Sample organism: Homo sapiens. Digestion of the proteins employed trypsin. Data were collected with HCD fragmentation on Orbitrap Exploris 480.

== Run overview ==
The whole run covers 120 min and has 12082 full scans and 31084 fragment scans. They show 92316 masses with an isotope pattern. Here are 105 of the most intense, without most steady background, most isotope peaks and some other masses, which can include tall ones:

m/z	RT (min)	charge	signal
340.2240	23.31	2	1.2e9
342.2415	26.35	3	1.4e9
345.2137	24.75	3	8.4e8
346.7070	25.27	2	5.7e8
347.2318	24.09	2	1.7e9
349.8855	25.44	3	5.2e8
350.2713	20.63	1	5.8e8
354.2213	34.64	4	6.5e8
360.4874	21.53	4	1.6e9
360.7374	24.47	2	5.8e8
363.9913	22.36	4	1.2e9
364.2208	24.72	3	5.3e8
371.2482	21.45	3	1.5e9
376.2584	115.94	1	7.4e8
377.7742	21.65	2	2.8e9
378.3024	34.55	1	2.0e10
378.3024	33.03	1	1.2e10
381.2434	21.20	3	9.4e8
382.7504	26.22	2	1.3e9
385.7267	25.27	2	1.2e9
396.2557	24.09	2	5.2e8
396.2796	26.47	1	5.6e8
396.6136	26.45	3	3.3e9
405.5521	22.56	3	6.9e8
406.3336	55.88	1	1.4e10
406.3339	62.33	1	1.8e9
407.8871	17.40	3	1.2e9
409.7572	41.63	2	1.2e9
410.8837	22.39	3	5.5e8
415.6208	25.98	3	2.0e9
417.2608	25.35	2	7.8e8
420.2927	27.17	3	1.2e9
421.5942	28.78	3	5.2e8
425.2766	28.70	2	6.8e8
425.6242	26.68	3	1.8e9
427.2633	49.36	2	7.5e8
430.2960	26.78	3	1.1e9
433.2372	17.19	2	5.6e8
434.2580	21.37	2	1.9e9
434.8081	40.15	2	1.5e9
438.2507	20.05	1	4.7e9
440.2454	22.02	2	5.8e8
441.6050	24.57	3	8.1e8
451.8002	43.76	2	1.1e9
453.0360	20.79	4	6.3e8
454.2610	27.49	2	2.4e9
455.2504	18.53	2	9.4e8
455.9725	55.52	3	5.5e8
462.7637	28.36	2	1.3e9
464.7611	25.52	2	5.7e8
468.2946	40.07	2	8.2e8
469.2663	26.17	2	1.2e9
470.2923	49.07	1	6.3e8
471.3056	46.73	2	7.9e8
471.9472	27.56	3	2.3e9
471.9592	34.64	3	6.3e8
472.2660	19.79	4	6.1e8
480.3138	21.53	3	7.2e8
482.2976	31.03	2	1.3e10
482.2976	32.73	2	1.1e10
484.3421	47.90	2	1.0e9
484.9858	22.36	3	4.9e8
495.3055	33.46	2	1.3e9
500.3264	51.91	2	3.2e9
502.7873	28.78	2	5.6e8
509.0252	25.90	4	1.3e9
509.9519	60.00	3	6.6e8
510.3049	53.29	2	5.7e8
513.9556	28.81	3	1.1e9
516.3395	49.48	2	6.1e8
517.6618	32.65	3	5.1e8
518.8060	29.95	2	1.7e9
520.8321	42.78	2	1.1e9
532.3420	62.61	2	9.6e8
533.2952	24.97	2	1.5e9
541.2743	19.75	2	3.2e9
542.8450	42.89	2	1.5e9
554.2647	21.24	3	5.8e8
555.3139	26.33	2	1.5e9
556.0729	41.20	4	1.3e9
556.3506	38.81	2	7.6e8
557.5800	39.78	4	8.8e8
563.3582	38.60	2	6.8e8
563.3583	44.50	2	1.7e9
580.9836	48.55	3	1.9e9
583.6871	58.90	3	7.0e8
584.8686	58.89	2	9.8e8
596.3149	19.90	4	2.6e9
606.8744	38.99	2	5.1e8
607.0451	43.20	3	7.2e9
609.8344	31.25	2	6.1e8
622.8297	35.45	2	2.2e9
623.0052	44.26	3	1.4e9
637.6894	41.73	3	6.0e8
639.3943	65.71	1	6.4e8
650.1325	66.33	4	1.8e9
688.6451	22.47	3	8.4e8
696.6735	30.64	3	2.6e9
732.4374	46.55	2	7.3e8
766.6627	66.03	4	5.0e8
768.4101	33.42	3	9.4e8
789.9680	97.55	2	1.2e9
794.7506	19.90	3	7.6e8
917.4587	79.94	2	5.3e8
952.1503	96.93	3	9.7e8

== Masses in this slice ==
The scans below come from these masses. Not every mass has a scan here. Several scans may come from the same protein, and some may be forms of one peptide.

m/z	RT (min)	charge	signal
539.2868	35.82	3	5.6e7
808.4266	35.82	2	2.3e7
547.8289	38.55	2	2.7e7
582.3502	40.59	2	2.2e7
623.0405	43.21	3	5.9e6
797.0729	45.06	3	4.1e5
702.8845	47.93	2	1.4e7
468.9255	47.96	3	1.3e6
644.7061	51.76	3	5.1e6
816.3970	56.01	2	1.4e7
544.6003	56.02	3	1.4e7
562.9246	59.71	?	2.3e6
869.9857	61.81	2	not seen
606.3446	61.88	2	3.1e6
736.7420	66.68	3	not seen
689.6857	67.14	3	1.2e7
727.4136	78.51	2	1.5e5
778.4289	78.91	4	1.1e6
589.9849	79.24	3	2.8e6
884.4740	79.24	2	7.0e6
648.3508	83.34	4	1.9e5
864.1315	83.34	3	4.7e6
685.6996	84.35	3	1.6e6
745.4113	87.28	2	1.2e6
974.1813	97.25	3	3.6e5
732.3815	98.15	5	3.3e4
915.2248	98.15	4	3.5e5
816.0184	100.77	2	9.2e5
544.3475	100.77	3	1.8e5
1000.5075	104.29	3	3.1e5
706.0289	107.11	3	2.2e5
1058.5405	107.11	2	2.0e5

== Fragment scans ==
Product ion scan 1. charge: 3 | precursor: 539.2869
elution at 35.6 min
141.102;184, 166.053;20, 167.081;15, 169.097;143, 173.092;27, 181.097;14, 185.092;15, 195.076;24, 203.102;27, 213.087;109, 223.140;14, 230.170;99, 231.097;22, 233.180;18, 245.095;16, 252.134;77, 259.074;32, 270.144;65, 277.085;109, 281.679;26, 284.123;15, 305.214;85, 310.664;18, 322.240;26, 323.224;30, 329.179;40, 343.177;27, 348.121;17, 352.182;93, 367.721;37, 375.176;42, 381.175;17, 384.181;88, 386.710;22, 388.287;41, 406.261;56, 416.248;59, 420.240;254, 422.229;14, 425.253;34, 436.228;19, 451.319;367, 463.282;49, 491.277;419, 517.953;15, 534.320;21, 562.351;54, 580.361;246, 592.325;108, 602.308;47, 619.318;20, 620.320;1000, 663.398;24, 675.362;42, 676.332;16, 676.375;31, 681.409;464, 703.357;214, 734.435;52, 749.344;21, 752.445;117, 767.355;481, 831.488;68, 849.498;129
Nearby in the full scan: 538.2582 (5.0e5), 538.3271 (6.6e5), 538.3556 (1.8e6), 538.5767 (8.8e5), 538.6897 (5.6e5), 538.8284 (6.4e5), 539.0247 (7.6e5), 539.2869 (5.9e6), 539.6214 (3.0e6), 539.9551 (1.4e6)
Proposed peptide: (+304.21)-DAEM(+15.99)PATEK(+304.21)
Reliability: 99%
Competing matches: none close
From: Filamin-A (FLNA, P21333)
Peak identities: internal-PA-CO at 141.10 | internal-PA at 169.10 | internal-AT at 173.09 | internal-TE-CO at 203.10 | internal-TE-H2O at 213.09 | internal-TE at 231.10 | internal-M(+15.99)P at 245.10 | internal-PAT-H2O at 252.13 | internal-EM(+15.99)-H2O at 259.07 | internal-PAT at 270.14 | internal-EM(+15.99) at 277.09 | y(2)-H2O(2+) at 281.68 | tag ion at 305.21 | internal-AEM(+15.99) at 348.12 | y(4)-H2O(2+) at 367.72 | y(5)-H2O(2+) at 416.25 | b(1) at 420.24 | y(5)(2+) at 425.25 | y(1) at 451.32 | a(2) at 463.28 | b(2) at 491.28 | p-CH4SO(3+) at 517.95 | y(2)-H2O at 562.35 | y(2) at 580.36 | a(3) at 592.33 | b(3)-H2O at 602.31 | b(3) at 620.32 | y(3)-H2O at 663.40 | y(3) at 681.41 | b(4)-CH4SO at 703.36 | y(4)-H2O at 734.44 | b(4)-H2O at 749.34 | y(4) at 752.45 | b(4) at 767.36 | y(5)-H2O at 831.49 | y(5) at 849.50

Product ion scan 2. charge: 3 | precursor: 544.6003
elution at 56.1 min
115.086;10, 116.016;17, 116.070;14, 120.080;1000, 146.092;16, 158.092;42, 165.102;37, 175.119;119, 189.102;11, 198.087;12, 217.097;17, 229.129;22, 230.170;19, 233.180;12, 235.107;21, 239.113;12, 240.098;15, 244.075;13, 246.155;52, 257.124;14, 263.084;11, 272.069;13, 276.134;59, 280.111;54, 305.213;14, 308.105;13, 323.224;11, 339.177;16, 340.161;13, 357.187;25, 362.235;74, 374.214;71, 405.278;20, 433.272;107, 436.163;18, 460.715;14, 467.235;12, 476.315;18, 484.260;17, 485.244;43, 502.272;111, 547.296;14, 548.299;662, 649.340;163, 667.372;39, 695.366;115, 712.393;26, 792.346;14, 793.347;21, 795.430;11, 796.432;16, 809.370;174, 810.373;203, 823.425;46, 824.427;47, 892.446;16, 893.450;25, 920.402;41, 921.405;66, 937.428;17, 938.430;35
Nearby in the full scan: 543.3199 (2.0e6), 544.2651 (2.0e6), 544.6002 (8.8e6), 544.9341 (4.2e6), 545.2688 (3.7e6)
Proposed peptide: (+304.21)-GADFQC(+57.02)FQQAR
Reliability: 99%
Competing matches: none close
From: Collagen alpha-1(XVIII) chain (COL18A1, P39060)
Peak identities: imm. F at 120.08 | y(1)-NH3 at 158.09 | y(1) at 175.12 | y(2)-NH3 at 229.13 | y(2) at 246.16 | internal-QQ at 257.12 | internal-FQ at 276.13 | internal-C(+57.02)F-CO at 280.11 | tag ion at 305.21 | internal-C(+57.02)F at 308.11 | y(3)-NH3 at 357.19 | b(1) at 362.24 | y(3) at 374.21 | a(2) at 405.28 | b(2) at 433.27 | internal-FQC(+57.02) at 436.16 | y(4)-H2O at 484.26 | y(4)-NH3 at 485.24 | y(4) at 502.27 | b(3) at 548.30 | y(5) at 649.34 | a(4) at 667.37 | b(4) at 695.37 | y(6)-NH3 at 792.35 | a(5) at 795.43 | y(6) at 809.37 | b(5) at 823.43 | b(5) 13C at 824.43 | y(7)-NH3 at 920.40 | y(7) at 937.43

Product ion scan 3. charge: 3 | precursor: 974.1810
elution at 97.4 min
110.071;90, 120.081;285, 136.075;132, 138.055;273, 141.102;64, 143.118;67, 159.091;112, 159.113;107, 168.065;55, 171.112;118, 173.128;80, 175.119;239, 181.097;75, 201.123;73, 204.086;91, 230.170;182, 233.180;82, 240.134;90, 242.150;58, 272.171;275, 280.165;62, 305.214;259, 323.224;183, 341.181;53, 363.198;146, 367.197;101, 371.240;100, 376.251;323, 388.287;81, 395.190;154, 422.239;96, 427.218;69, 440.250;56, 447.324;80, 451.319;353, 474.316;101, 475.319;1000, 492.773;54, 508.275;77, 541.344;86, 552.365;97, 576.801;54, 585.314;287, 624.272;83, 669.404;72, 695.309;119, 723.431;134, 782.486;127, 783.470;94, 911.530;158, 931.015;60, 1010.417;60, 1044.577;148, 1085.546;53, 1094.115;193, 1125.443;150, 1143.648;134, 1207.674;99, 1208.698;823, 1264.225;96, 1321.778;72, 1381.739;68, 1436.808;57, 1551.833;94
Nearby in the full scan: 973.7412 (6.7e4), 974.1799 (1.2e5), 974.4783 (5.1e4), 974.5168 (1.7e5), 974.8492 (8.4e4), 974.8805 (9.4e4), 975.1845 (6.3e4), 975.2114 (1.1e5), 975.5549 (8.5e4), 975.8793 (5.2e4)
Proposed peptide: not identified

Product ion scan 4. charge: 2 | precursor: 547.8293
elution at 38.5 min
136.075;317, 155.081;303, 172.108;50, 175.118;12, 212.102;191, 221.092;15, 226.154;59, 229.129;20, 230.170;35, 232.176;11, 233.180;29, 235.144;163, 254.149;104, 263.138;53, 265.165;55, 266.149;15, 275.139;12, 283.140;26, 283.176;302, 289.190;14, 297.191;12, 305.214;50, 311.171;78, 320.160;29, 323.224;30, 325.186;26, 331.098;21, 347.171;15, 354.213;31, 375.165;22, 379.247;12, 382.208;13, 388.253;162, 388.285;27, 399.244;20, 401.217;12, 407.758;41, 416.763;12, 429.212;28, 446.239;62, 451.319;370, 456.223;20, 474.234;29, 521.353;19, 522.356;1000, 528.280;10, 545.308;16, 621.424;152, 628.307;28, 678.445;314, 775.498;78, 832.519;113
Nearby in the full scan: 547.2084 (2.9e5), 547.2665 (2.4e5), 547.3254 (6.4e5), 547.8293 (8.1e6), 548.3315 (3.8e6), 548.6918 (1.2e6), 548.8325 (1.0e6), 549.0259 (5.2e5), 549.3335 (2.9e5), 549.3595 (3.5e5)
Proposed peptide: VYGPGVAK(+304.21)
Reliability: 99%
Competing matches: none close
From: Filamin-A (FLNA, P21333)
Peak identities: imm. Y at 136.08 | internal-GP at 155.08 | internal-GPG at 212.10 | internal-YG at 221.09 | a(2) at 235.14 | internal-PGV at 254.15 | b(2) at 263.14 | tag ion at 305.21 | internal-GPGV at 311.17 | b(3) at 320.16 | internal-PGVA at 325.19 | internal-YGPG at 375.17 | y(5)(2+) at 388.25 | y(6)(2+) at 416.76 | a(5) at 446.24 | y(1) at 451.32 | b(5)-H2O at 456.22 | b(5) at 474.23 | y(2) at 522.36 | y(3) at 621.42 | y(4) at 678.45 | y(5) at 775.50 | y(6) at 832.52

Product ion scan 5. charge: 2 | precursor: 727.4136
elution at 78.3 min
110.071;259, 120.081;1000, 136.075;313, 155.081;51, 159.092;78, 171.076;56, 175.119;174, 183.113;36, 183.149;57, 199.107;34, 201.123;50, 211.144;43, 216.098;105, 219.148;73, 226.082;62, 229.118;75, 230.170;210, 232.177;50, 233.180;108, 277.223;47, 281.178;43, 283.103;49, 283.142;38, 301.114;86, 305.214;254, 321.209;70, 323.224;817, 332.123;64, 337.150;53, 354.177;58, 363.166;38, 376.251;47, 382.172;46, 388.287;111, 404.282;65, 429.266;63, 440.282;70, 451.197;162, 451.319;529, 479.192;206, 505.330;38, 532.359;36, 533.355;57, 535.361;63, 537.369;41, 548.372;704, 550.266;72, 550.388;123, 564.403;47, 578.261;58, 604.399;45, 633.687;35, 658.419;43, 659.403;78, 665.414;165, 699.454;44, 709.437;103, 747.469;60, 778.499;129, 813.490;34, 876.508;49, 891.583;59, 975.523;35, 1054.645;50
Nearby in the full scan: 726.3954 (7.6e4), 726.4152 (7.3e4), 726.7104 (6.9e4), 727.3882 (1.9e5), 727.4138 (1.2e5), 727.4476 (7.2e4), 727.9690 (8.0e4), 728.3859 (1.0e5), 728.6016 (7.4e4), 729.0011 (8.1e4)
Proposed peptide: ENGVYLIDVK(+304.21)
Reliability: 99%
Competing matches: none close
From: Filamin-A (FLNA, P21333)
Peak identities: imm. Y at 136.08 | a(2) at 216.10 | b(2)-H2O at 226.08 | b(3)-H2O at 283.10 | b(3) at 301.11 | tag ion at 305.21 | b(4)-H2O at 382.17 | y(1) at 451.32 | y(2) at 550.39 | y(3) at 665.41 | y(4) at 778.50 | y(5) at 891.58 | y(6) at 1054.65

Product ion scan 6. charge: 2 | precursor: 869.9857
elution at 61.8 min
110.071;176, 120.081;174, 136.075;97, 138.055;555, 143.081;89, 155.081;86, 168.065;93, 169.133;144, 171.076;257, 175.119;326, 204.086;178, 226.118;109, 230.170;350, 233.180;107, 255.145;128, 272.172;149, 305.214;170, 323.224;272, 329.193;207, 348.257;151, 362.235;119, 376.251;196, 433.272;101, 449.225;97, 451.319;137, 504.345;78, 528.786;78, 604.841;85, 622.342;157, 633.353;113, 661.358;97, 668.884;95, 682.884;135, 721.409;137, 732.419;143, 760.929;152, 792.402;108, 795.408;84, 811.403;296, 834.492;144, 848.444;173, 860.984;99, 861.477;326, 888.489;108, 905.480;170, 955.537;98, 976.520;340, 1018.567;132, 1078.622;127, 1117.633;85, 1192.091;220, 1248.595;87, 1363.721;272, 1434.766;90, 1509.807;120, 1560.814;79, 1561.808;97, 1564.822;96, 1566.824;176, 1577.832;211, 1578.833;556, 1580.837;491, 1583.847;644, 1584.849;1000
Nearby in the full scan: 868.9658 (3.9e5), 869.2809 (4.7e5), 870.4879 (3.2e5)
Proposed peptide: (+304.21)-AGNNMLLVGVHGPR
Reliability: 99%
Competing matches: none close
From: Filamin-A (FLNA, P21333)
Peak identities: imm. H at 110.07 | y(1) at 175.12 | y(2)-NH3 at 255.15 | y(2) at 272.17 | tag ion at 305.21 | y(3) at 329.19 | a(1) at 348.26 | b(1) at 376.25 | b(2) at 433.27 | y(4)-NH3 at 449.23 | y(6) at 622.34 | b(4) at 661.36 | y(7) at 721.41 | b(5) at 792.40 | y(8) at 834.49 | p-H2O(2+) at 860.98 | p-NH3(2+) at 861.48 | b(6) at 905.48 | b(7) at 1018.57 | y(10) at 1078.62 | b(8) at 1117.63 | y(13) at 1363.72

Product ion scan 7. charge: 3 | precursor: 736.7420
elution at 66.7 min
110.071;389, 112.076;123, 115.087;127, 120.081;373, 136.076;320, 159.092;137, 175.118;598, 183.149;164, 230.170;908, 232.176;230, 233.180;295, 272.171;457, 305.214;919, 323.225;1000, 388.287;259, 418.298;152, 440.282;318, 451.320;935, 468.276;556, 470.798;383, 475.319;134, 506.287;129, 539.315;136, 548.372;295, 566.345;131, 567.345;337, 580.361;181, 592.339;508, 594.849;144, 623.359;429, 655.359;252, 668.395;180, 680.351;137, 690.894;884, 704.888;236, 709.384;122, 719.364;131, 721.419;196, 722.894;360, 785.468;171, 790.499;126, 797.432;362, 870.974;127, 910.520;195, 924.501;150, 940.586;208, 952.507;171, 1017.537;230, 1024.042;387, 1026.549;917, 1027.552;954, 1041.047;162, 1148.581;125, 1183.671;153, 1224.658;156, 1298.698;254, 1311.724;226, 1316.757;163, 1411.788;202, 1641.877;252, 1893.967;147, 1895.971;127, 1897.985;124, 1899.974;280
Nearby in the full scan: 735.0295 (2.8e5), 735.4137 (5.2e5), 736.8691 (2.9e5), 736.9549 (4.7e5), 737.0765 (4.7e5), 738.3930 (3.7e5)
Proposed peptide: (+304.21)-YVTEIDQDK(+304.21)YAVR
Reliability: 99%
Competing matches: none close
From: Filamin-A (FLNA, P21333)
Peak identities: imm. Y at 136.08 | y(1) at 175.12 | tag ion at 305.21 | a(1) at 440.28 | b(1) at 468.28 | y(5)(2+) at 470.80 | b(2) at 567.35 | y(7)(2+) at 592.34 | b(3) at 668.40 | b(4) at 797.43 | y(12)(2+) at 870.97 | b(5) at 910.52 | y(5) at 940.59 | y(7) at 1183.67 | y(8) at 1298.70 | y(9) at 1411.79 | y(11) at 1641.88

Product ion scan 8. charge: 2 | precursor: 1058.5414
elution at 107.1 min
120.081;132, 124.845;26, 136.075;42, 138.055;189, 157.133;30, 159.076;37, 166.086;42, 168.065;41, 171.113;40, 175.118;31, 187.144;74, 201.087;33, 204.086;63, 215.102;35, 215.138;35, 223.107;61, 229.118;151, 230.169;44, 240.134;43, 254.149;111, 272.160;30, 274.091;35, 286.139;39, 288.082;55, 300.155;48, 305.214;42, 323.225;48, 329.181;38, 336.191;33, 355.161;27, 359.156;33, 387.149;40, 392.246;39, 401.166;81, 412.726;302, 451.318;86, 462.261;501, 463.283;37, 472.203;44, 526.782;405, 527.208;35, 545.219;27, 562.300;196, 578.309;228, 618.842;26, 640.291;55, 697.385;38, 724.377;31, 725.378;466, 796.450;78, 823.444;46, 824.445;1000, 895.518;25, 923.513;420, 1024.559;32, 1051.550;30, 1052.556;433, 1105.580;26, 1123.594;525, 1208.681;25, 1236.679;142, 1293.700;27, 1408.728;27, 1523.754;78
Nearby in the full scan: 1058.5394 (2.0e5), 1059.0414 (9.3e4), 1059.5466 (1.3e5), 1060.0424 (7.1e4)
Proposed peptide: (+304.21)-SADFVVEAIGDDVGTLGF
Reliability: 99%
Competing matches: none close
From: Filamin-A (FLNA, P21333)
Peak identities: imm. F at 120.08 | internal-GT at 159.08 | y(1) at 166.09 | internal-IG at 171.11 | internal-TL-CO at 187.14 | internal-EA at 201.09 | internal-DV at 215.10 | internal-TL at 215.14 | y(2) at 223.11 | internal-VE at 229.12 | internal-GTL-H2O at 254.15 | internal-GTL at 272.16 | internal-IGD at 286.14 | internal-GDD at 288.08 | internal-VEA at 300.16 | tag ion at 305.21 | internal-GTLG at 329.18 | y(3) at 336.19 | internal-GDDV at 387.15 | b(1) at 392.25 | internal-IGDD at 401.17 | b(2) at 463.28 | b(3) at 578.31 | a(4) at 697.39 | b(4) at 725.38 | a(5) at 796.45 | b(5) at 824.45 | a(6) at 895.52 | b(6) at 923.51 | a(7) at 1024.56 | b(7) at 1052.56 | b(8)-H2O at 1105.58 | b(8) at 1123.59 | a(9) at 1208.68 | b(9) at 1236.68 | b(10) at 1293.70 | b(11) at 1408.73 | b(12) at 1523.75

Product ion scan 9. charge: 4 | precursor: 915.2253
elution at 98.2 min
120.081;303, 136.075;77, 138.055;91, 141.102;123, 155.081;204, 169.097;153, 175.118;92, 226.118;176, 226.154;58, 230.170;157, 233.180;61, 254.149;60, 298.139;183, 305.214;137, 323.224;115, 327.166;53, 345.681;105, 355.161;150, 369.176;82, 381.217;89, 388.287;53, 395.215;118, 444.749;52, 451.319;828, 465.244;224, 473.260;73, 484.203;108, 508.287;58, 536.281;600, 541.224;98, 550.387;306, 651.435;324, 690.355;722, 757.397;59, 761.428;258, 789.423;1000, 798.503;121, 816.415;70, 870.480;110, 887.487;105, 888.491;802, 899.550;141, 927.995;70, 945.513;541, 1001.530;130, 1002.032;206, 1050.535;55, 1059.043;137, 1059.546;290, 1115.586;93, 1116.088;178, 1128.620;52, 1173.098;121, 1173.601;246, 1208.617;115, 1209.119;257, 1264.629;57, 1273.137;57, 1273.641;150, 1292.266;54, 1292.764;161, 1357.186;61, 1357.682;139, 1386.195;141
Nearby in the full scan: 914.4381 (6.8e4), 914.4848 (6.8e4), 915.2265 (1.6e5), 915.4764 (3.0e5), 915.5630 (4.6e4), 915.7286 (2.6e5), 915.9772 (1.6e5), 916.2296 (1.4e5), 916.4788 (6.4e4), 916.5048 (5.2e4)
Proposed peptide: (+304.21)-C(+57.02)APGVVGPAEADIDFDIIRNDNDTFTVK(+304.21)
Reliability: 99%
Competing matches: none close
From: Filamin-A (FLNA, P21333)
Peak identities: imm. F at 120.08 | internal-AP-CO at 141.10 | internal-PG at 155.08 | internal-AP at 169.10 | internal-APG at 226.12 | internal-PGV at 254.15 | internal-PAE at 298.14 | tag ion at 305.21 | internal-GPAE at 355.16 | internal-PAEA at 369.18 | y(1) at 451.32 | b(1) at 465.24 | internal-PAEAD at 484.20 | a(2) at 508.29 | b(2) at 536.28 | y(2) at 550.39 | y(3) at 651.44 | b(4) at 690.36 | y(10)(2+) at 757.40 | a(5) at 761.43 | b(5) at 789.42 | y(4) at 798.50 | y(12)(2+) at 870.48 | b(6) at 888.49 | y(5) at 899.55 | y(13)(2+) at 928.00 | b(7) at 945.51 | y(14)(2+) at 1001.53 | y(14)(2+) 13C at 1002.03 | y(15)-NH3(2+) at 1050.54 | y(15)(2+) at 1059.04 | y(15)(2+) 13C at 1059.55 | y(16)(2+) at 1115.59 | y(16)(2+) 13C at 1116.09 | y(7) at 1128.62 | y(17)(2+) at 1173.10 | y(17)(2+) 13C at 1173.60 | y(18)(2+) at 1208.62 | y(18)(2+) 13C at 1209.12 | y(19)-NH3(2+) at 1264.63 | y(19)(2+) at 1273.14 | y(19)(2+) 13C at 1273.64 | y(21)(2+) at 1357.19 | y(9) at 1357.68

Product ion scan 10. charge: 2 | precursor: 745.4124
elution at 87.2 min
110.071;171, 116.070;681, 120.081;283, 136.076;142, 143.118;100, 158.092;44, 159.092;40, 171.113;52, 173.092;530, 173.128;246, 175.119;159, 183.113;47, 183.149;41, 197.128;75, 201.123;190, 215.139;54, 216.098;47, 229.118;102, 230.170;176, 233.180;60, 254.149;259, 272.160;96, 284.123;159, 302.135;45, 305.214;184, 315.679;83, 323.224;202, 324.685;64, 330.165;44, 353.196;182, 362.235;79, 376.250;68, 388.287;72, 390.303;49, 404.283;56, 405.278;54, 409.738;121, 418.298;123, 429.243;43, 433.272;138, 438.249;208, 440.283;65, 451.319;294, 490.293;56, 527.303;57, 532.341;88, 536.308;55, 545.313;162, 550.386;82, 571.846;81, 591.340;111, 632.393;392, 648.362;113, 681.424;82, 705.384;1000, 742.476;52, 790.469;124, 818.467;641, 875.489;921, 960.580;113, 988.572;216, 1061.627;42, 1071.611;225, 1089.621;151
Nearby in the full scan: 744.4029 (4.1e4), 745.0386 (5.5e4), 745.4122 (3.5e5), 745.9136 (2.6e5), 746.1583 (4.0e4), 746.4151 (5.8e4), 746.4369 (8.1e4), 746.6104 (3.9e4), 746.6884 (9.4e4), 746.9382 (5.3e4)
Proposed peptide: (+304.21)-GAGTGGLGLTVEGP
Reliability: 99%
Competing matches: none close
From: Filamin-A (FLNA, P21333) (or a close relative)
Peak identities: y(1) at 116.07 | internal-GL-CO at 143.12 | internal-GL at 171.11 | y(2) at 173.09 | internal-TV-CO at 173.13 | internal-TV-H2O at 183.11 | internal-LT-H2O at 197.13 | internal-TV at 201.12 | internal-LT at 215.14 | internal-GTG at 216.10 | internal-VE at 229.12 | internal-GLT-H2O at 254.15 | internal-GLT at 272.16 | y(3)-H2O at 284.12 | y(3) at 302.14 | tag ion at 305.21 | internal-TVE at 330.17 | b(1) at 362.24 | a(2) at 405.28 | b(2) at 433.27 | b(3) at 490.29 | b(4) at 591.34 | b(5) at 648.36 | b(6) at 705.38 | a(7) at 790.47 | b(7) at 818.47 | b(8) at 875.49 | a(9) at 960.58 | b(9) at 988.57 | a(10) at 1061.63 | b(10)-H2O at 1071.61 | b(10) at 1089.62

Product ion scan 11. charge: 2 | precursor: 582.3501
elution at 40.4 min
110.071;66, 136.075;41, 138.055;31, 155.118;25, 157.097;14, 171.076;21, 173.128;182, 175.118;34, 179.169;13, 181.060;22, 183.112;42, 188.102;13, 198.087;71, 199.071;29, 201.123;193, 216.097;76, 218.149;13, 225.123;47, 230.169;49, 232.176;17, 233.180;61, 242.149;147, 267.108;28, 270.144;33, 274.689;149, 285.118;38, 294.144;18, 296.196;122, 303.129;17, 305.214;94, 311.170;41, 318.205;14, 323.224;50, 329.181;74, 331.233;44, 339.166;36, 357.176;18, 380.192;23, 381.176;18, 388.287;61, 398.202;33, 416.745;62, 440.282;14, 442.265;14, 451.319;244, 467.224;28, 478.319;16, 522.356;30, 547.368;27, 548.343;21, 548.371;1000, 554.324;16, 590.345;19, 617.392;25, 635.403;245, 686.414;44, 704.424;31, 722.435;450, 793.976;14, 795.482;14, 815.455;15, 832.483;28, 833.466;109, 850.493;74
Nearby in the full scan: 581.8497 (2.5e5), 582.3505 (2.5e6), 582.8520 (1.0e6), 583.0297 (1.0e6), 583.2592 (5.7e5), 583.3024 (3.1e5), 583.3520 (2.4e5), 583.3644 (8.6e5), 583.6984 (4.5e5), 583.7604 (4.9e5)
Proposed peptide: LSIQSSPK(+304.21)
Reliability: 99%
Competing matches: none close
From: Coagulation factor XIII A chain (F13A1, P00488)
Peak identities: a(2) at 173.13 | b(2)-H2O at 183.11 | internal-QS-CO at 188.10 | internal-QS-H2O at 198.09 | b(2) at 201.12 | internal-QS at 216.10 | internal-IQ at 242.15 | internal-QSS-H2O at 285.12 | b(3)-H2O at 296.20 | internal-QSS at 303.13 | tag ion at 305.21 | internal-SIQ-H2O at 311.17 | internal-SIQ at 329.18 | y(5)-H2O(2+) at 416.75 | b(4) at 442.27 | y(1) at 451.32 | y(2) at 548.37 | y(3)-H2O at 617.39 | y(3) at 635.40 | y(4)-H2O at 704.42 | y(4) at 722.44 | y(5)-H2O at 832.48 | y(5)-NH3 at 833.47 | y(5) at 850.49

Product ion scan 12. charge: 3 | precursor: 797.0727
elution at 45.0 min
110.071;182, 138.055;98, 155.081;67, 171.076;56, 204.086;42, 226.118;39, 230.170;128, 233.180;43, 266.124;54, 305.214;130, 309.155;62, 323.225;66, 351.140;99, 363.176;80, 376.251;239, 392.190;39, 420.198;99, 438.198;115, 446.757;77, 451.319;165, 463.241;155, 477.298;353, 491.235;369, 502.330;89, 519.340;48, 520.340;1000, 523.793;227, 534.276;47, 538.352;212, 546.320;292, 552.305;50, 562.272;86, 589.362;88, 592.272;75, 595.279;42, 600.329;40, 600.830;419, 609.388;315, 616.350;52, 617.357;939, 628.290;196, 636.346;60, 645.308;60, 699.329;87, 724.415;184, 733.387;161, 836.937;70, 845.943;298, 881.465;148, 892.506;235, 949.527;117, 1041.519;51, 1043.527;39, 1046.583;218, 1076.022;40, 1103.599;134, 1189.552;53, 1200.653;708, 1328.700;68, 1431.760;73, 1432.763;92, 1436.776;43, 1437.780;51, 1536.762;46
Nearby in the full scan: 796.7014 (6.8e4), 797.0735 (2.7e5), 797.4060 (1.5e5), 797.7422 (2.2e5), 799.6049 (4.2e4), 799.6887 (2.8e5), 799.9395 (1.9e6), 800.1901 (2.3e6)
Proposed peptide: (+304.21)-ATC(+47.98)APQHGAPGPGPADASK(+304.21)
Reliability: 90%
Competing matches: none close
From: Filamin-A (FLNA, P21333)
Peak identities: imm. H at 110.07 | internal-PG at 155.08 | internal-PQ at 226.12 | internal-QH at 266.12 | tag ion at 305.21 | internal-PGPG at 309.16 | internal-PQH at 363.18 | b(1) at 376.25 | internal-PQHG at 420.20 | internal-PGPAD at 438.20 | y(6)(2+) at 446.76 | y(1) at 451.32 | b(2) at 477.30 | internal-PQHGA at 491.24 | y(2)-H2O at 520.34 | y(8)(2+) at 523.79 | y(2) at 538.35 | y(9)(2+) at 552.31 | b(9)(2+) at 595.28 | y(10)(2+) at 600.83 | y(3) at 609.39 | b(3) at 628.29 | y(11)(2+) at 636.35 | b(4) at 699.33 | y(4) at 724.42 | y(13)(2+) at 733.39 | y(15)-H2O(2+) at 836.94 | y(15)(2+) at 845.94 | y(16)(2+) at 881.47 | y(6) at 892.51 | y(7) at 949.53 | y(8) at 1046.58 | y(9) at 1103.60 | b(9) at 1189.55 | y(10) at 1200.65 | y(12) at 1328.70

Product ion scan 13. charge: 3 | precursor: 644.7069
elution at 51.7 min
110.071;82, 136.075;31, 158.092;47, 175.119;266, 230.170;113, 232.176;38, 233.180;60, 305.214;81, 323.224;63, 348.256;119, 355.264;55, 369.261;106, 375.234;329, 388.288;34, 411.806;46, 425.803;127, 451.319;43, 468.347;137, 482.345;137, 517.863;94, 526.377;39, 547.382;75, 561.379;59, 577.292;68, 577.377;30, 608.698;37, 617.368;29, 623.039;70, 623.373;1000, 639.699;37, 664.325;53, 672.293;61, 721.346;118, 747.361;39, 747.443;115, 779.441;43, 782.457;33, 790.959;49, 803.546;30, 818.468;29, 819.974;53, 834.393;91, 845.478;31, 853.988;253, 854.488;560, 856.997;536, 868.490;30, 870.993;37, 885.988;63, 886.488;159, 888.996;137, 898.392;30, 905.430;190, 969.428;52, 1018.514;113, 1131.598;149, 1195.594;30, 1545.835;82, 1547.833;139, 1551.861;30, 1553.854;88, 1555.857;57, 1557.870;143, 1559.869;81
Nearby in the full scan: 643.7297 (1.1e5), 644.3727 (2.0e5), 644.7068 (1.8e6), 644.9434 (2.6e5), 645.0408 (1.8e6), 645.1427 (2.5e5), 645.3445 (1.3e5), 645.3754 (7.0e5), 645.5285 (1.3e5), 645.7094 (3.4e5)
Proposed peptide: (+304.21)-K(+304.21)LIASM(+15.99)SSDSLR
Reliability: 99%
Competing matches: none close
From: Coagulation factor XIII A chain (F13A1, P00488)
Peak identities: y(1)-NH3 at 158.09 | y(1) at 175.12 | tag ion at 305.21 | b(1)(2+) at 369.26 | y(3) at 375.23 | b(2)(2+) at 425.80 | b(3)(2+) at 482.35 | b(4)(2+) at 517.86 | b(5)(2+) at 561.38 | y(5) at 577.29 | p-CH4SO(3+) at 623.37 | y(6) at 664.33 | y(7)-CH4SO at 747.36 | b(9)(2+) at 779.44 | y(8)-CH4SO at 834.39 | b(11)-NH3(2+) at 870.99 | y(8) at 898.39 | y(9)-CH4SO at 905.43 | y(9) at 969.43 | y(10)-CH4SO at 1018.51 | y(11)-CH4SO at 1131.60 | y(11) at 1195.59 | b(9) at 1557.87

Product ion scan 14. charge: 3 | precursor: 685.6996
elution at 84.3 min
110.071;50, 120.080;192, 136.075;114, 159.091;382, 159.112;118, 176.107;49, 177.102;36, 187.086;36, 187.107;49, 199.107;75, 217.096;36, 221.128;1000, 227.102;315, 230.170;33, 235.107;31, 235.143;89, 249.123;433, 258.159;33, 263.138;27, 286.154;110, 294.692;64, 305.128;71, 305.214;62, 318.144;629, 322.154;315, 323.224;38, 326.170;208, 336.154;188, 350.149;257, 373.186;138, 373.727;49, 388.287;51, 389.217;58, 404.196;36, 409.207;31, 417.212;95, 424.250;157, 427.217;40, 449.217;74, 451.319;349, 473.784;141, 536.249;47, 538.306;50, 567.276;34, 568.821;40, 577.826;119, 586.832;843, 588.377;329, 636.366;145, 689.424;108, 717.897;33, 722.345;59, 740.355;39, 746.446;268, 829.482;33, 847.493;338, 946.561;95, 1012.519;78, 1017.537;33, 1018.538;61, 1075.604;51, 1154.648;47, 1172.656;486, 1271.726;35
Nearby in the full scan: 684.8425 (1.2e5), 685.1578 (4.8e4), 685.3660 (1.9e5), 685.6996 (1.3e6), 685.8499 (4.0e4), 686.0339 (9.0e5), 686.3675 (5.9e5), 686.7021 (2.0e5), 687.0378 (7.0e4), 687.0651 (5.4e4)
Proposed peptide: TFSVWYVPEVTGTHK(+304.21)
Reliability: 99%
Competing matches: none close
From: Filamin-A (FLNA, P21333)
Peak identities: imm. H at 110.07 | imm. F at 120.08 | imm. Y at 136.08 | imm. W at 159.09 | internal-SV-CO at 159.11 | internal-SV at 187.11 | internal-PE-CO at 199.11 | internal-FS-H2O at 217.10 | a(2) at 221.13 | internal-PE at 227.10 | internal-FS at 235.11 | internal-YV-CO at 235.14 | b(2) at 249.12 | internal-VW-CO at 258.16 | internal-YV at 263.14 | internal-VW at 286.15 | y(2)(2+) at 294.69 | tag ion at 305.21 | b(3)-H2O at 318.14 | internal-WY-CO at 322.15 | internal-VPE at 326.17 | b(3) at 336.15 | internal-WY at 350.15 | internal-SVW at 373.19 | y(4)(2+) at 373.73 | b(4)-H2O at 417.21 | y(5)(2+) at 424.25 | internal-PEVT at 427.22 | internal-VWY at 449.22 | y(1) at 451.32 | y(6)(2+) at 473.78 | internal-SVWY at 536.25 | y(7)(2+) at 538.31 | y(8)-H2O(2+) at 577.83 | y(8)(2+) at 586.83 | y(2) at 588.38 | y(9)(2+) at 636.37 | y(3) at 689.42 | y(10)(2+) at 717.90 | y(4) at 746.45 | y(5)-H2O at 829.48 | y(5) at 847.49 | y(6) at 946.56 | y(7) at 1075.60 | y(8)-H2O at 1154.65 | y(8) at 1172.66 | y(9) at 1271.73

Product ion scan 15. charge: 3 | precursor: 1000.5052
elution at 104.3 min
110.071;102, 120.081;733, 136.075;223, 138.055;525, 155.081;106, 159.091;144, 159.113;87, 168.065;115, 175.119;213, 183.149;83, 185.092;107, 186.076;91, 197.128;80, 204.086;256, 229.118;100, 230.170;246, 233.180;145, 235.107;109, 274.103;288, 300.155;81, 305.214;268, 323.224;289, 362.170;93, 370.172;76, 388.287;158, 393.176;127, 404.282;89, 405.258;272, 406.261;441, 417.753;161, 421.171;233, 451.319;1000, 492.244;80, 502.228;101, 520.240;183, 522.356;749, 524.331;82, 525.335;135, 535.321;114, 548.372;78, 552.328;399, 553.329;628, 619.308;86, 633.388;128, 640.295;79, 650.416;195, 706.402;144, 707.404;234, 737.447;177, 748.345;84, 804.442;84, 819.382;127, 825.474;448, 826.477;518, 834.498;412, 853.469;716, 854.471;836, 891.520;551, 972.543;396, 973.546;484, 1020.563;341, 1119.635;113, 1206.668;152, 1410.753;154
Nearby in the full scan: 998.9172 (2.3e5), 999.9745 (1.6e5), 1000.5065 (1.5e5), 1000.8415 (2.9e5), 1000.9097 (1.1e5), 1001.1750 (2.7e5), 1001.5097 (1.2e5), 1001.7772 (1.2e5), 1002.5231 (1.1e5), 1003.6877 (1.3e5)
Proposed peptide: SADFVVEAIGDDVGTLGFSVEGPSQAK(+304.21)
Reliability: 99%
Competing matches: none close
From: Filamin-A (FLNA, P21333)
Peak identities: imm. F at 120.08 | b(3) at 274.10 | internal-VEA at 300.16 | tag ion at 305.21 | internal-DFV at 362.17 | internal-GPSQ at 370.17 | a(4) at 393.18 | y(5)(2+) at 417.75 | b(4) at 421.17 | y(1) at 451.32 | a(5) at 492.24 | b(5)-H2O at 502.23 | b(5) at 520.24 | y(2) at 522.36 | b(6) at 619.31 | y(3)-NH3 at 633.39 | y(3) at 650.42 | y(4) at 737.45 | b(7) at 748.35 | b(8) at 819.38 | y(5) at 834.50 | y(6) at 891.52 | y(7) at 1020.56 | y(8) at 1119.64 | y(9) at 1206.67 | y(11) at 1410.75

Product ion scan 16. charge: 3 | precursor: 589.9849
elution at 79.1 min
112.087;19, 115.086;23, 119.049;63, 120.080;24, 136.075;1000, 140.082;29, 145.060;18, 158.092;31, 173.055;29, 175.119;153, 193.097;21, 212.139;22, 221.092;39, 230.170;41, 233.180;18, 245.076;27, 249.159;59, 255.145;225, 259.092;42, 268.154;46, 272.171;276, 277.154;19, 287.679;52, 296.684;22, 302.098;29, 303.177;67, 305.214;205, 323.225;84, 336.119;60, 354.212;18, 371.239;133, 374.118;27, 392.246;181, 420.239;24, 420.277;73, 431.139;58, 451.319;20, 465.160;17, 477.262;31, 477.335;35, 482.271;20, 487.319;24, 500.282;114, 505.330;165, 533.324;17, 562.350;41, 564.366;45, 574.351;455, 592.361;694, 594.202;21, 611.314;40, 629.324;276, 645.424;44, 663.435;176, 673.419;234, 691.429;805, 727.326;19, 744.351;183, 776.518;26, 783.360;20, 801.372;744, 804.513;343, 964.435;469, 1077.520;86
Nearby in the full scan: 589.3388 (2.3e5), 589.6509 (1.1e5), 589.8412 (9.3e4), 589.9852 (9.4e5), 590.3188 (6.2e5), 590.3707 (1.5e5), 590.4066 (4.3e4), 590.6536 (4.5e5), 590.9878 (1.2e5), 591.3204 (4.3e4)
Proposed peptide: (+304.21)-SISVLYGDEEVPR
Reliability: 99%
Competing matches: none close
From: Filamin-A (FLNA, P21333)
Peak identities: imm. R-NH3 at 112.09 | imm. Y at 136.08 | internal-GD-CO at 145.06 | y(1)-NH3 at 158.09 | internal-GD at 173.06 | y(1) at 175.12 | internal-YG-CO at 193.10 | internal-YG at 221.09 | internal-DE at 245.08 | internal-LY-CO at 249.16 | y(2)-NH3 at 255.15 | internal-EE at 259.09 | y(2) at 272.17 | internal-LY at 277.15 | internal-GDE at 302.10 | tag ion at 305.21 | internal-YGD at 336.12 | y(3)-NH3 at 354.21 | y(3) at 371.24 | internal-DEE at 374.12 | b(1) at 392.25 | internal-GDEE at 431.14 | internal-YGDE at 465.16 | a(2) at 477.34 | y(4)-H2O at 482.27 | b(2)-H2O at 487.32 | y(4) at 500.28 | b(2) at 505.33 | a(3) at 564.37 | b(3)-H2O at 574.35 | b(3) at 592.36 | y(5)-H2O at 611.31 | y(5) at 629.32 | a(4) at 663.44 | b(4)-H2O at 673.42 | b(4) at 691.43 | y(6)-NH3 at 727.33 | y(6) at 744.35 | a(5) at 776.52 | y(7)-H2O at 783.36 | y(7) at 801.37 | b(5) at 804.51 | y(8) at 964.44 | y(9) at 1077.52

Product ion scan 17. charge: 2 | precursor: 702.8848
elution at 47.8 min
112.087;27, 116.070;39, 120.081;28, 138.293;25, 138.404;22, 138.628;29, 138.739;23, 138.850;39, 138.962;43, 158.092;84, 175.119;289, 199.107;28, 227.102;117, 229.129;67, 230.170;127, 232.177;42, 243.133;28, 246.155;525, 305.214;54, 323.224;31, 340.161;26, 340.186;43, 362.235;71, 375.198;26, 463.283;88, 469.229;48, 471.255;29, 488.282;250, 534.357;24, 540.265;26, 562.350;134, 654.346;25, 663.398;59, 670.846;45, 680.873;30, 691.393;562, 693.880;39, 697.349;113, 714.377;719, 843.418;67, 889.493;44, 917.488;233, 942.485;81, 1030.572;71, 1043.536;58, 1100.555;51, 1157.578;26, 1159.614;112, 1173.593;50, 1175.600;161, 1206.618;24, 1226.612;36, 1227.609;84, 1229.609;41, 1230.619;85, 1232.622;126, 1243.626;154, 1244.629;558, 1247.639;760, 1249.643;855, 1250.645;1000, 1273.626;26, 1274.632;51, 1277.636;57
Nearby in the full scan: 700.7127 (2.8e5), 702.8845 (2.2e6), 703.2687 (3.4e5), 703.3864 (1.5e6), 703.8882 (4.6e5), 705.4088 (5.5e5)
Proposed peptide: (+304.21)-GTVEPQ(+0.98)LEAR
Reliability: 98%
Competing matches: none close
From: Filamin-A (FLNA, P21333)
Peak identities: imm. R-NH3 at 112.09 | y(1)-NH3 at 158.09 | y(1) at 175.12 | internal-EP-CO at 199.11 | internal-EP at 227.10 | y(2)-NH3 at 229.13 | internal-Q(+0.98)L at 243.13 | y(2) at 246.16 | tag ion at 305.21 | internal-PQ(+0.98)L at 340.19 | b(1) at 362.24 | y(3) at 375.20 | b(2) at 463.28 | internal-EPQ(+0.98)L at 469.23 | y(4)-NH3 at 471.26 | y(4) at 488.28 | a(3) at 534.36 | internal-PQ(+0.98)LEA at 540.27 | b(3) at 562.35 | a(4) at 663.40 | b(4) at 691.39 | p-H2O(2+) at 693.88 | y(6)-NH3 at 697.35 | y(6) at 714.38 | y(7) at 843.42 | a(6) at 889.49 | b(6) at 917.49 | y(8) at 942.49 | b(7) at 1030.57 | y(9) at 1043.54 | b(8) at 1159.61

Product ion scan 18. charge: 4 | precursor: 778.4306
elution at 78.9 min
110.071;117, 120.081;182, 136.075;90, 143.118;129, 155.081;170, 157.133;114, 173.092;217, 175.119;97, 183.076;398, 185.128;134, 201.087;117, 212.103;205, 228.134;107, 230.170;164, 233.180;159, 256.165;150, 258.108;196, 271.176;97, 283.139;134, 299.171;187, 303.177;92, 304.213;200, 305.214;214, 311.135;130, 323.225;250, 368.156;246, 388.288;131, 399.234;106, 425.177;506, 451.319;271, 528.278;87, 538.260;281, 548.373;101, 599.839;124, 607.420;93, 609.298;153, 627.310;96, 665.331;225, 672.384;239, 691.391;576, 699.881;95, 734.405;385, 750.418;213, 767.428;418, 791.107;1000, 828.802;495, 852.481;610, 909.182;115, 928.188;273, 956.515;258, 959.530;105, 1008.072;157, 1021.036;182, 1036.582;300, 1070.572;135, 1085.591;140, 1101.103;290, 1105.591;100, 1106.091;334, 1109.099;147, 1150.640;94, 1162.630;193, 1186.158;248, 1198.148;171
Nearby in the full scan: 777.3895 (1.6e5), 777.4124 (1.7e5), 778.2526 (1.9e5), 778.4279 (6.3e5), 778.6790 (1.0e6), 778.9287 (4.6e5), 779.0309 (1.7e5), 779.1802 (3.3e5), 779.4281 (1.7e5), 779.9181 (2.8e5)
Proposed peptide: EAGAGGLAIAVEGPSK(+304.21)AEISFEDRK(+304.21)
Reliability: 99%
Competing matches: none close
From: Filamin-A (FLNA, P21333)
Peak identities: imm. F at 120.08 | internal-GP at 155.08 | internal-LA-CO at 157.13 | a(2) at 173.09 | b(2)-H2O at 183.08 | internal-LA at 185.13 | b(2) at 201.09 | internal-GGL at 228.13 | internal-AIA at 256.17 | b(3) at 258.11 | internal-AGGL at 299.17 | y(2)(2+) at 304.21 | tag ion at 305.21 | b(4)-H2O at 311.14 | b(5)-H2O at 368.16 | b(6)-H2O at 425.18 | y(1) at 451.32 | b(7)-H2O at 538.26 | y(7)(2+) at 599.84 | y(2) at 607.42 | b(8)-H2O at 609.30 | b(8) at 627.31 | y(12)(3+) at 672.38 | y(13)(3+) at 691.39 | y(9)(2+) at 699.88 | y(14)(3+) at 734.41 | y(15)(3+) at 767.43 | y(16)(3+) at 791.11 | y(17)(3+) at 828.80 | y(18)(3+) at 852.48 | y(20)(3+) at 909.18 | y(21)(3+) at 928.19 | y(12)(2+) at 1008.07 | y(13)(2+) at 1036.58 | y(6) at 1085.59 | y(14)(2+) at 1101.10 | y(15)(2+) at 1150.64 | y(16)(2+) at 1186.16

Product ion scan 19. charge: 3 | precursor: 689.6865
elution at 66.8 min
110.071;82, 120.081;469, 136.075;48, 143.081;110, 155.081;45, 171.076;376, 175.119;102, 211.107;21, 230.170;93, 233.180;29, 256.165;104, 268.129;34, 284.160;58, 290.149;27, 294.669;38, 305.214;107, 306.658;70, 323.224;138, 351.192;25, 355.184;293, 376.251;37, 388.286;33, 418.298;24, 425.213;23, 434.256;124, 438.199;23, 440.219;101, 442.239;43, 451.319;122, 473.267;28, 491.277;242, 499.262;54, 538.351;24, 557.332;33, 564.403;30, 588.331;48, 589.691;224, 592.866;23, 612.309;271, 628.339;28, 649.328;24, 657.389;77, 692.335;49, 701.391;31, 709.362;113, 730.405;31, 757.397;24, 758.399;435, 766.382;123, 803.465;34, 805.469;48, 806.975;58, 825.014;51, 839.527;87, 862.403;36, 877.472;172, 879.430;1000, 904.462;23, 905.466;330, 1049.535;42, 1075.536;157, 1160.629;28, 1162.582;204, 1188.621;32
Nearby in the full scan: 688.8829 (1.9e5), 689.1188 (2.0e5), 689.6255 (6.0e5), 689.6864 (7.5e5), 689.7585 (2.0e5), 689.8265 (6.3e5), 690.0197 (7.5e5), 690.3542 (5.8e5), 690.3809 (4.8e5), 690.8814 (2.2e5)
Proposed peptide: (+304.21)-EGPP(+15.99)GFP(+15.99)GLP(+15.99)GPP(+15.99)GPP(+15.99)GR
Reliability: 70%
Competing matches: none close
From: Collagen alpha-1(XVIII) chain (COL18A1, P39060), if the peptide is right
Peak identities: imm. F at 120.08 | internal-P(+15.99)G-CO at 143.08 | internal-GP at 155.08 | internal-P(+15.99)G at 171.08 | y(1) at 175.12 | internal-PP(+15.99) at 211.11 | internal-GPP(+15.99) at 268.13 | internal-P(+15.99)GL at 284.16 | tag ion at 305.21 | y(6)(2+) at 306.66 | y(7)(2+) at 355.18 | y(4)-NH3 at 425.21 | b(1) at 434.26 | internal-P(+15.99)GPP(+15.99)G at 438.20 | y(9)(2+) at 440.22 | y(4) at 442.24 | b(2)-H2O at 473.27 | b(2) at 491.28 | y(5) at 499.26 | b(3) at 588.33 | y(6) at 612.31 | y(7)-NH3 at 692.34 | y(7) at 709.36 | a(5) at 730.41 | b(5) at 758.40 | y(8) at 766.38 | y(9)-NH3 at 862.40 | a(6) at 877.47 | y(9) at 879.43 | b(6) at 905.47 | y(11) at 1049.54 | b(8) at 1075.54 | a(9) at 1160.63 | y(12) at 1162.58 | b(9) at 1188.62

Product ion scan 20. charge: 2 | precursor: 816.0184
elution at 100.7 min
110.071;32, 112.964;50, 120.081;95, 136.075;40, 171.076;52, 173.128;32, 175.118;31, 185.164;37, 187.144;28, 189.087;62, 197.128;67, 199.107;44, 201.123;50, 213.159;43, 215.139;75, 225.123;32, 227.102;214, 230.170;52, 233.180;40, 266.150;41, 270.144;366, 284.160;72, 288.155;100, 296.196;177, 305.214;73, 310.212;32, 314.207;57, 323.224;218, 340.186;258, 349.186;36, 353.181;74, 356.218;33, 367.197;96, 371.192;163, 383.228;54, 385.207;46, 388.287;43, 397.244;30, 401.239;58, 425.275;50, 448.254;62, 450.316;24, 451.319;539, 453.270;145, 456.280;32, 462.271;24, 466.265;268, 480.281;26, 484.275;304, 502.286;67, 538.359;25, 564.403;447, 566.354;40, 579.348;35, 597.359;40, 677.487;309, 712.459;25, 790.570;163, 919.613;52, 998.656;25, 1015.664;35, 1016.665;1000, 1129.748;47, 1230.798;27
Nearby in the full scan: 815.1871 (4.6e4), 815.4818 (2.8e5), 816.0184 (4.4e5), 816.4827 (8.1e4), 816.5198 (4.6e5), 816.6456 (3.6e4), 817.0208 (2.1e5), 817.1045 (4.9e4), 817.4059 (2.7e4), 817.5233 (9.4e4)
Proposed peptide: STVLTIPEIIIK(+304.21)
Reliability: 99%
Competing matches: none close
From: Coagulation factor XIII A chain (F13A1, P00488)
Peak identities: b(2)-H2O at 171.08 | internal-TV-CO at 173.13 | internal-VL-CO at 185.16 | internal-LT-CO at 187.14 | b(2) at 189.09 | internal-LT-H2O at 197.13 | internal-PE-CO at 199.11 | internal-TV at 201.12 | internal-VL at 213.16 | internal-LT at 215.14 | internal-PE at 227.10 | b(3)-H2O at 270.14 | b(3) at 288.16 | internal-TVL-H2O at 296.20 | tag ion at 305.21 | internal-TVL at 314.21 | internal-IPE at 340.19 | internal-EII at 356.22 | b(4)-H2O at 383.23 | b(4) at 401.24 | internal-LTIP at 425.28 | y(1) at 451.32 | internal-IPEI at 453.27 | b(5)-H2O at 484.28 | b(5) at 502.29 | y(2) at 564.40 | internal-PEIII at 566.35 | b(6)-H2O at 597.36 | y(3) at 677.49 | y(4) at 790.57 | y(5) at 919.61 | y(6)-H2O at 998.66 | y(6) at 1016.67 | y(7) at 1129.75 | y(8) at 1230.80

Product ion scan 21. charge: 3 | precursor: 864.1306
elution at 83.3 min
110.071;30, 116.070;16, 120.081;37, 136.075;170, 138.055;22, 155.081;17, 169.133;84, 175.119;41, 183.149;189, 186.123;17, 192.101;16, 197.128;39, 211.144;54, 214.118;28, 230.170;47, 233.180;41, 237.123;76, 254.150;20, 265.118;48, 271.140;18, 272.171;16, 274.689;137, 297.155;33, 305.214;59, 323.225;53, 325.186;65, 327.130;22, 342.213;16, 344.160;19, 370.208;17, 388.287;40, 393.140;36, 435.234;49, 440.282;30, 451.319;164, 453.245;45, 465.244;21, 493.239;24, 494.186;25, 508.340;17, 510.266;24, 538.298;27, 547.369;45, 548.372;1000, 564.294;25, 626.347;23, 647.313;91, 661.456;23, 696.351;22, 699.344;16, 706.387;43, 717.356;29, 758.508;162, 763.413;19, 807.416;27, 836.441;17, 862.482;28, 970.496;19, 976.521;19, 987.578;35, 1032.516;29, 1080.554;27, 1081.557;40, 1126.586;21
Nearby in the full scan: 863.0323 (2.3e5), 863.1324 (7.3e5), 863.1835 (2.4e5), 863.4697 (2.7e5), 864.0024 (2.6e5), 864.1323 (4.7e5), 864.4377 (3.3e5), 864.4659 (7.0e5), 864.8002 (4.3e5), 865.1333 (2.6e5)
Proposed peptide: YTPVQQGPVGVNVTYGGDPIPK(+304.21)
Reliability: 90%
Competing matches: none close
From: Filamin-A (FLNA, P21333)
Peak identities: imm. Y at 136.08 | internal-GP at 155.08 | internal-PV-CO at 169.13 | internal-PI-CO at 183.15 | internal-VN-CO at 186.12 | internal-PV at 197.13 | internal-PI at 211.14 | internal-VN at 214.12 | a(2) at 237.12 | internal-GPV at 254.15 | b(2) at 265.12 | internal-GVN at 271.14 | y(2)(2+) at 274.69 | tag ion at 305.21 | internal-PVQ at 325.19 | internal-GGDP at 327.13 | b(3)-H2O at 344.16 | internal-VGVN at 370.21 | internal-YGGD at 393.14 | y(1) at 451.32 | internal-PVQQ at 453.25 | internal-PVQQG at 510.27 | y(2) at 548.37 | y(9)(2+) at 626.35 | y(3) at 661.46 | b(6)-H2O at 699.34 | b(6) at 717.36 | y(4) at 758.51 | b(9) at 970.50 | y(7) at 987.58 | b(11) at 1126.59

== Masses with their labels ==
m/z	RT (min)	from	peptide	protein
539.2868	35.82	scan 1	(+304.21)-DAEM(+15.99)PATEK(+304.21)	FLNA
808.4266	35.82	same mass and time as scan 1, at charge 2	(+304.21)-DAEM(+15.99)PATEK(+304.21)	FLNA
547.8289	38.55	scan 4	VYGPGVAK(+304.21)	FLNA
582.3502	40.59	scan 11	LSIQSSPK(+304.21)	F13A1
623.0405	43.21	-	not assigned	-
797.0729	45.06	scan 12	(+304.21)-ATC(+47.98)APQHGAPGPGPADASK(+304.21)	FLNA
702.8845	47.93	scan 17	(+304.21)-GTVEPQ(+0.98)LEAR	FLNA
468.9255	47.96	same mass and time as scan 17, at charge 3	(+304.21)-GTVEPQ(+0.98)LEAR	FLNA
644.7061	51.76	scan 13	(+304.21)-K(+304.21)LIASM(+15.99)SSDSLR	F13A1
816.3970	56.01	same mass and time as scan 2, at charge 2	(+304.21)-GADFQC(+57.02)FQQAR	COL18A1
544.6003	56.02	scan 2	(+304.21)-GADFQC(+57.02)FQQAR	COL18A1
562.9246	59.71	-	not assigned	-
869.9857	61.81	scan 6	(+304.21)-AGNNMLLVGVHGPR	FLNA
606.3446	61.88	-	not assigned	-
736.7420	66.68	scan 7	(+304.21)-YVTEIDQDK(+304.21)YAVR	FLNA
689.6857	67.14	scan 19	(+304.21)-EGPP(+15.99)GFP(+15.99)GLP(+15.99)GPP(+15.99)GPP(+15.99)GR (uncertain)	COL18A1, if the peptide is right
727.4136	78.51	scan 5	ENGVYLIDVK(+304.21)	FLNA
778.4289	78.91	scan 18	EAGAGGLAIAVEGPSK(+304.21)AEISFEDRK(+304.21)	FLNA
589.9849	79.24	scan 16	(+304.21)-SISVLYGDEEVPR	FLNA
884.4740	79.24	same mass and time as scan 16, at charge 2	(+304.21)-SISVLYGDEEVPR	FLNA
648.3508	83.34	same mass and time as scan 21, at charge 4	YTPVQQGPVGVNVTYGGDPIPK(+304.21)	FLNA
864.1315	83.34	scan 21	YTPVQQGPVGVNVTYGGDPIPK(+304.21)	FLNA
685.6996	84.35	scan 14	TFSVWYVPEVTGTHK(+304.21)	FLNA
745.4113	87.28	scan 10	(+304.21)-GAGTGGLGLTVEGP	FLNA (or a close relative)
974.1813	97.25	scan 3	not assigned	-
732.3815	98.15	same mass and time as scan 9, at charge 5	(+304.21)-C(+57.02)APGVVGPAEADIDFDIIRNDNDTFTVK(+304.21)	FLNA
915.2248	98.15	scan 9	(+304.21)-C(+57.02)APGVVGPAEADIDFDIIRNDNDTFTVK(+304.21)	FLNA
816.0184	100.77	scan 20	STVLTIPEIIIK(+304.21)	F13A1
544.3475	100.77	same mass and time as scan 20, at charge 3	STVLTIPEIIIK(+304.21)	F13A1
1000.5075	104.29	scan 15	SADFVVEAIGDDVGTLGFSVEGPSQAK(+304.21)	FLNA
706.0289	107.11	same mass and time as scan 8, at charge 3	(+304.21)-SADFVVEAIGDDVGTLGF	FLNA
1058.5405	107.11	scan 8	(+304.21)-SADFVVEAIGDDVGTLGF	FLNA

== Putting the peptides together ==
- Scans 1, 4, 5, 6, 7, 8, 9, 10, 12, 14, 15, 16, 17, 18 and 21: 15 peptides of Filamin-A (FLNA, P21333). These scans cover residues 25-33, 341-355, 428-437, 594-620, 774-781, 810-837, 937-958, 1094-1107, 1520-1532, 2265-2289, 2379-2391, 2396-2405, 2541-2559 and 2585-2598 of its 2647 residues. 1 of the peptides could also come from a close relative.
- Scans 11, 13 and 20: 3 peptides of Coagulation factor XIII A chain (F13A1, P00488). These scans cover residues 145-152, 625-636 and 705-716 of its 732 residues.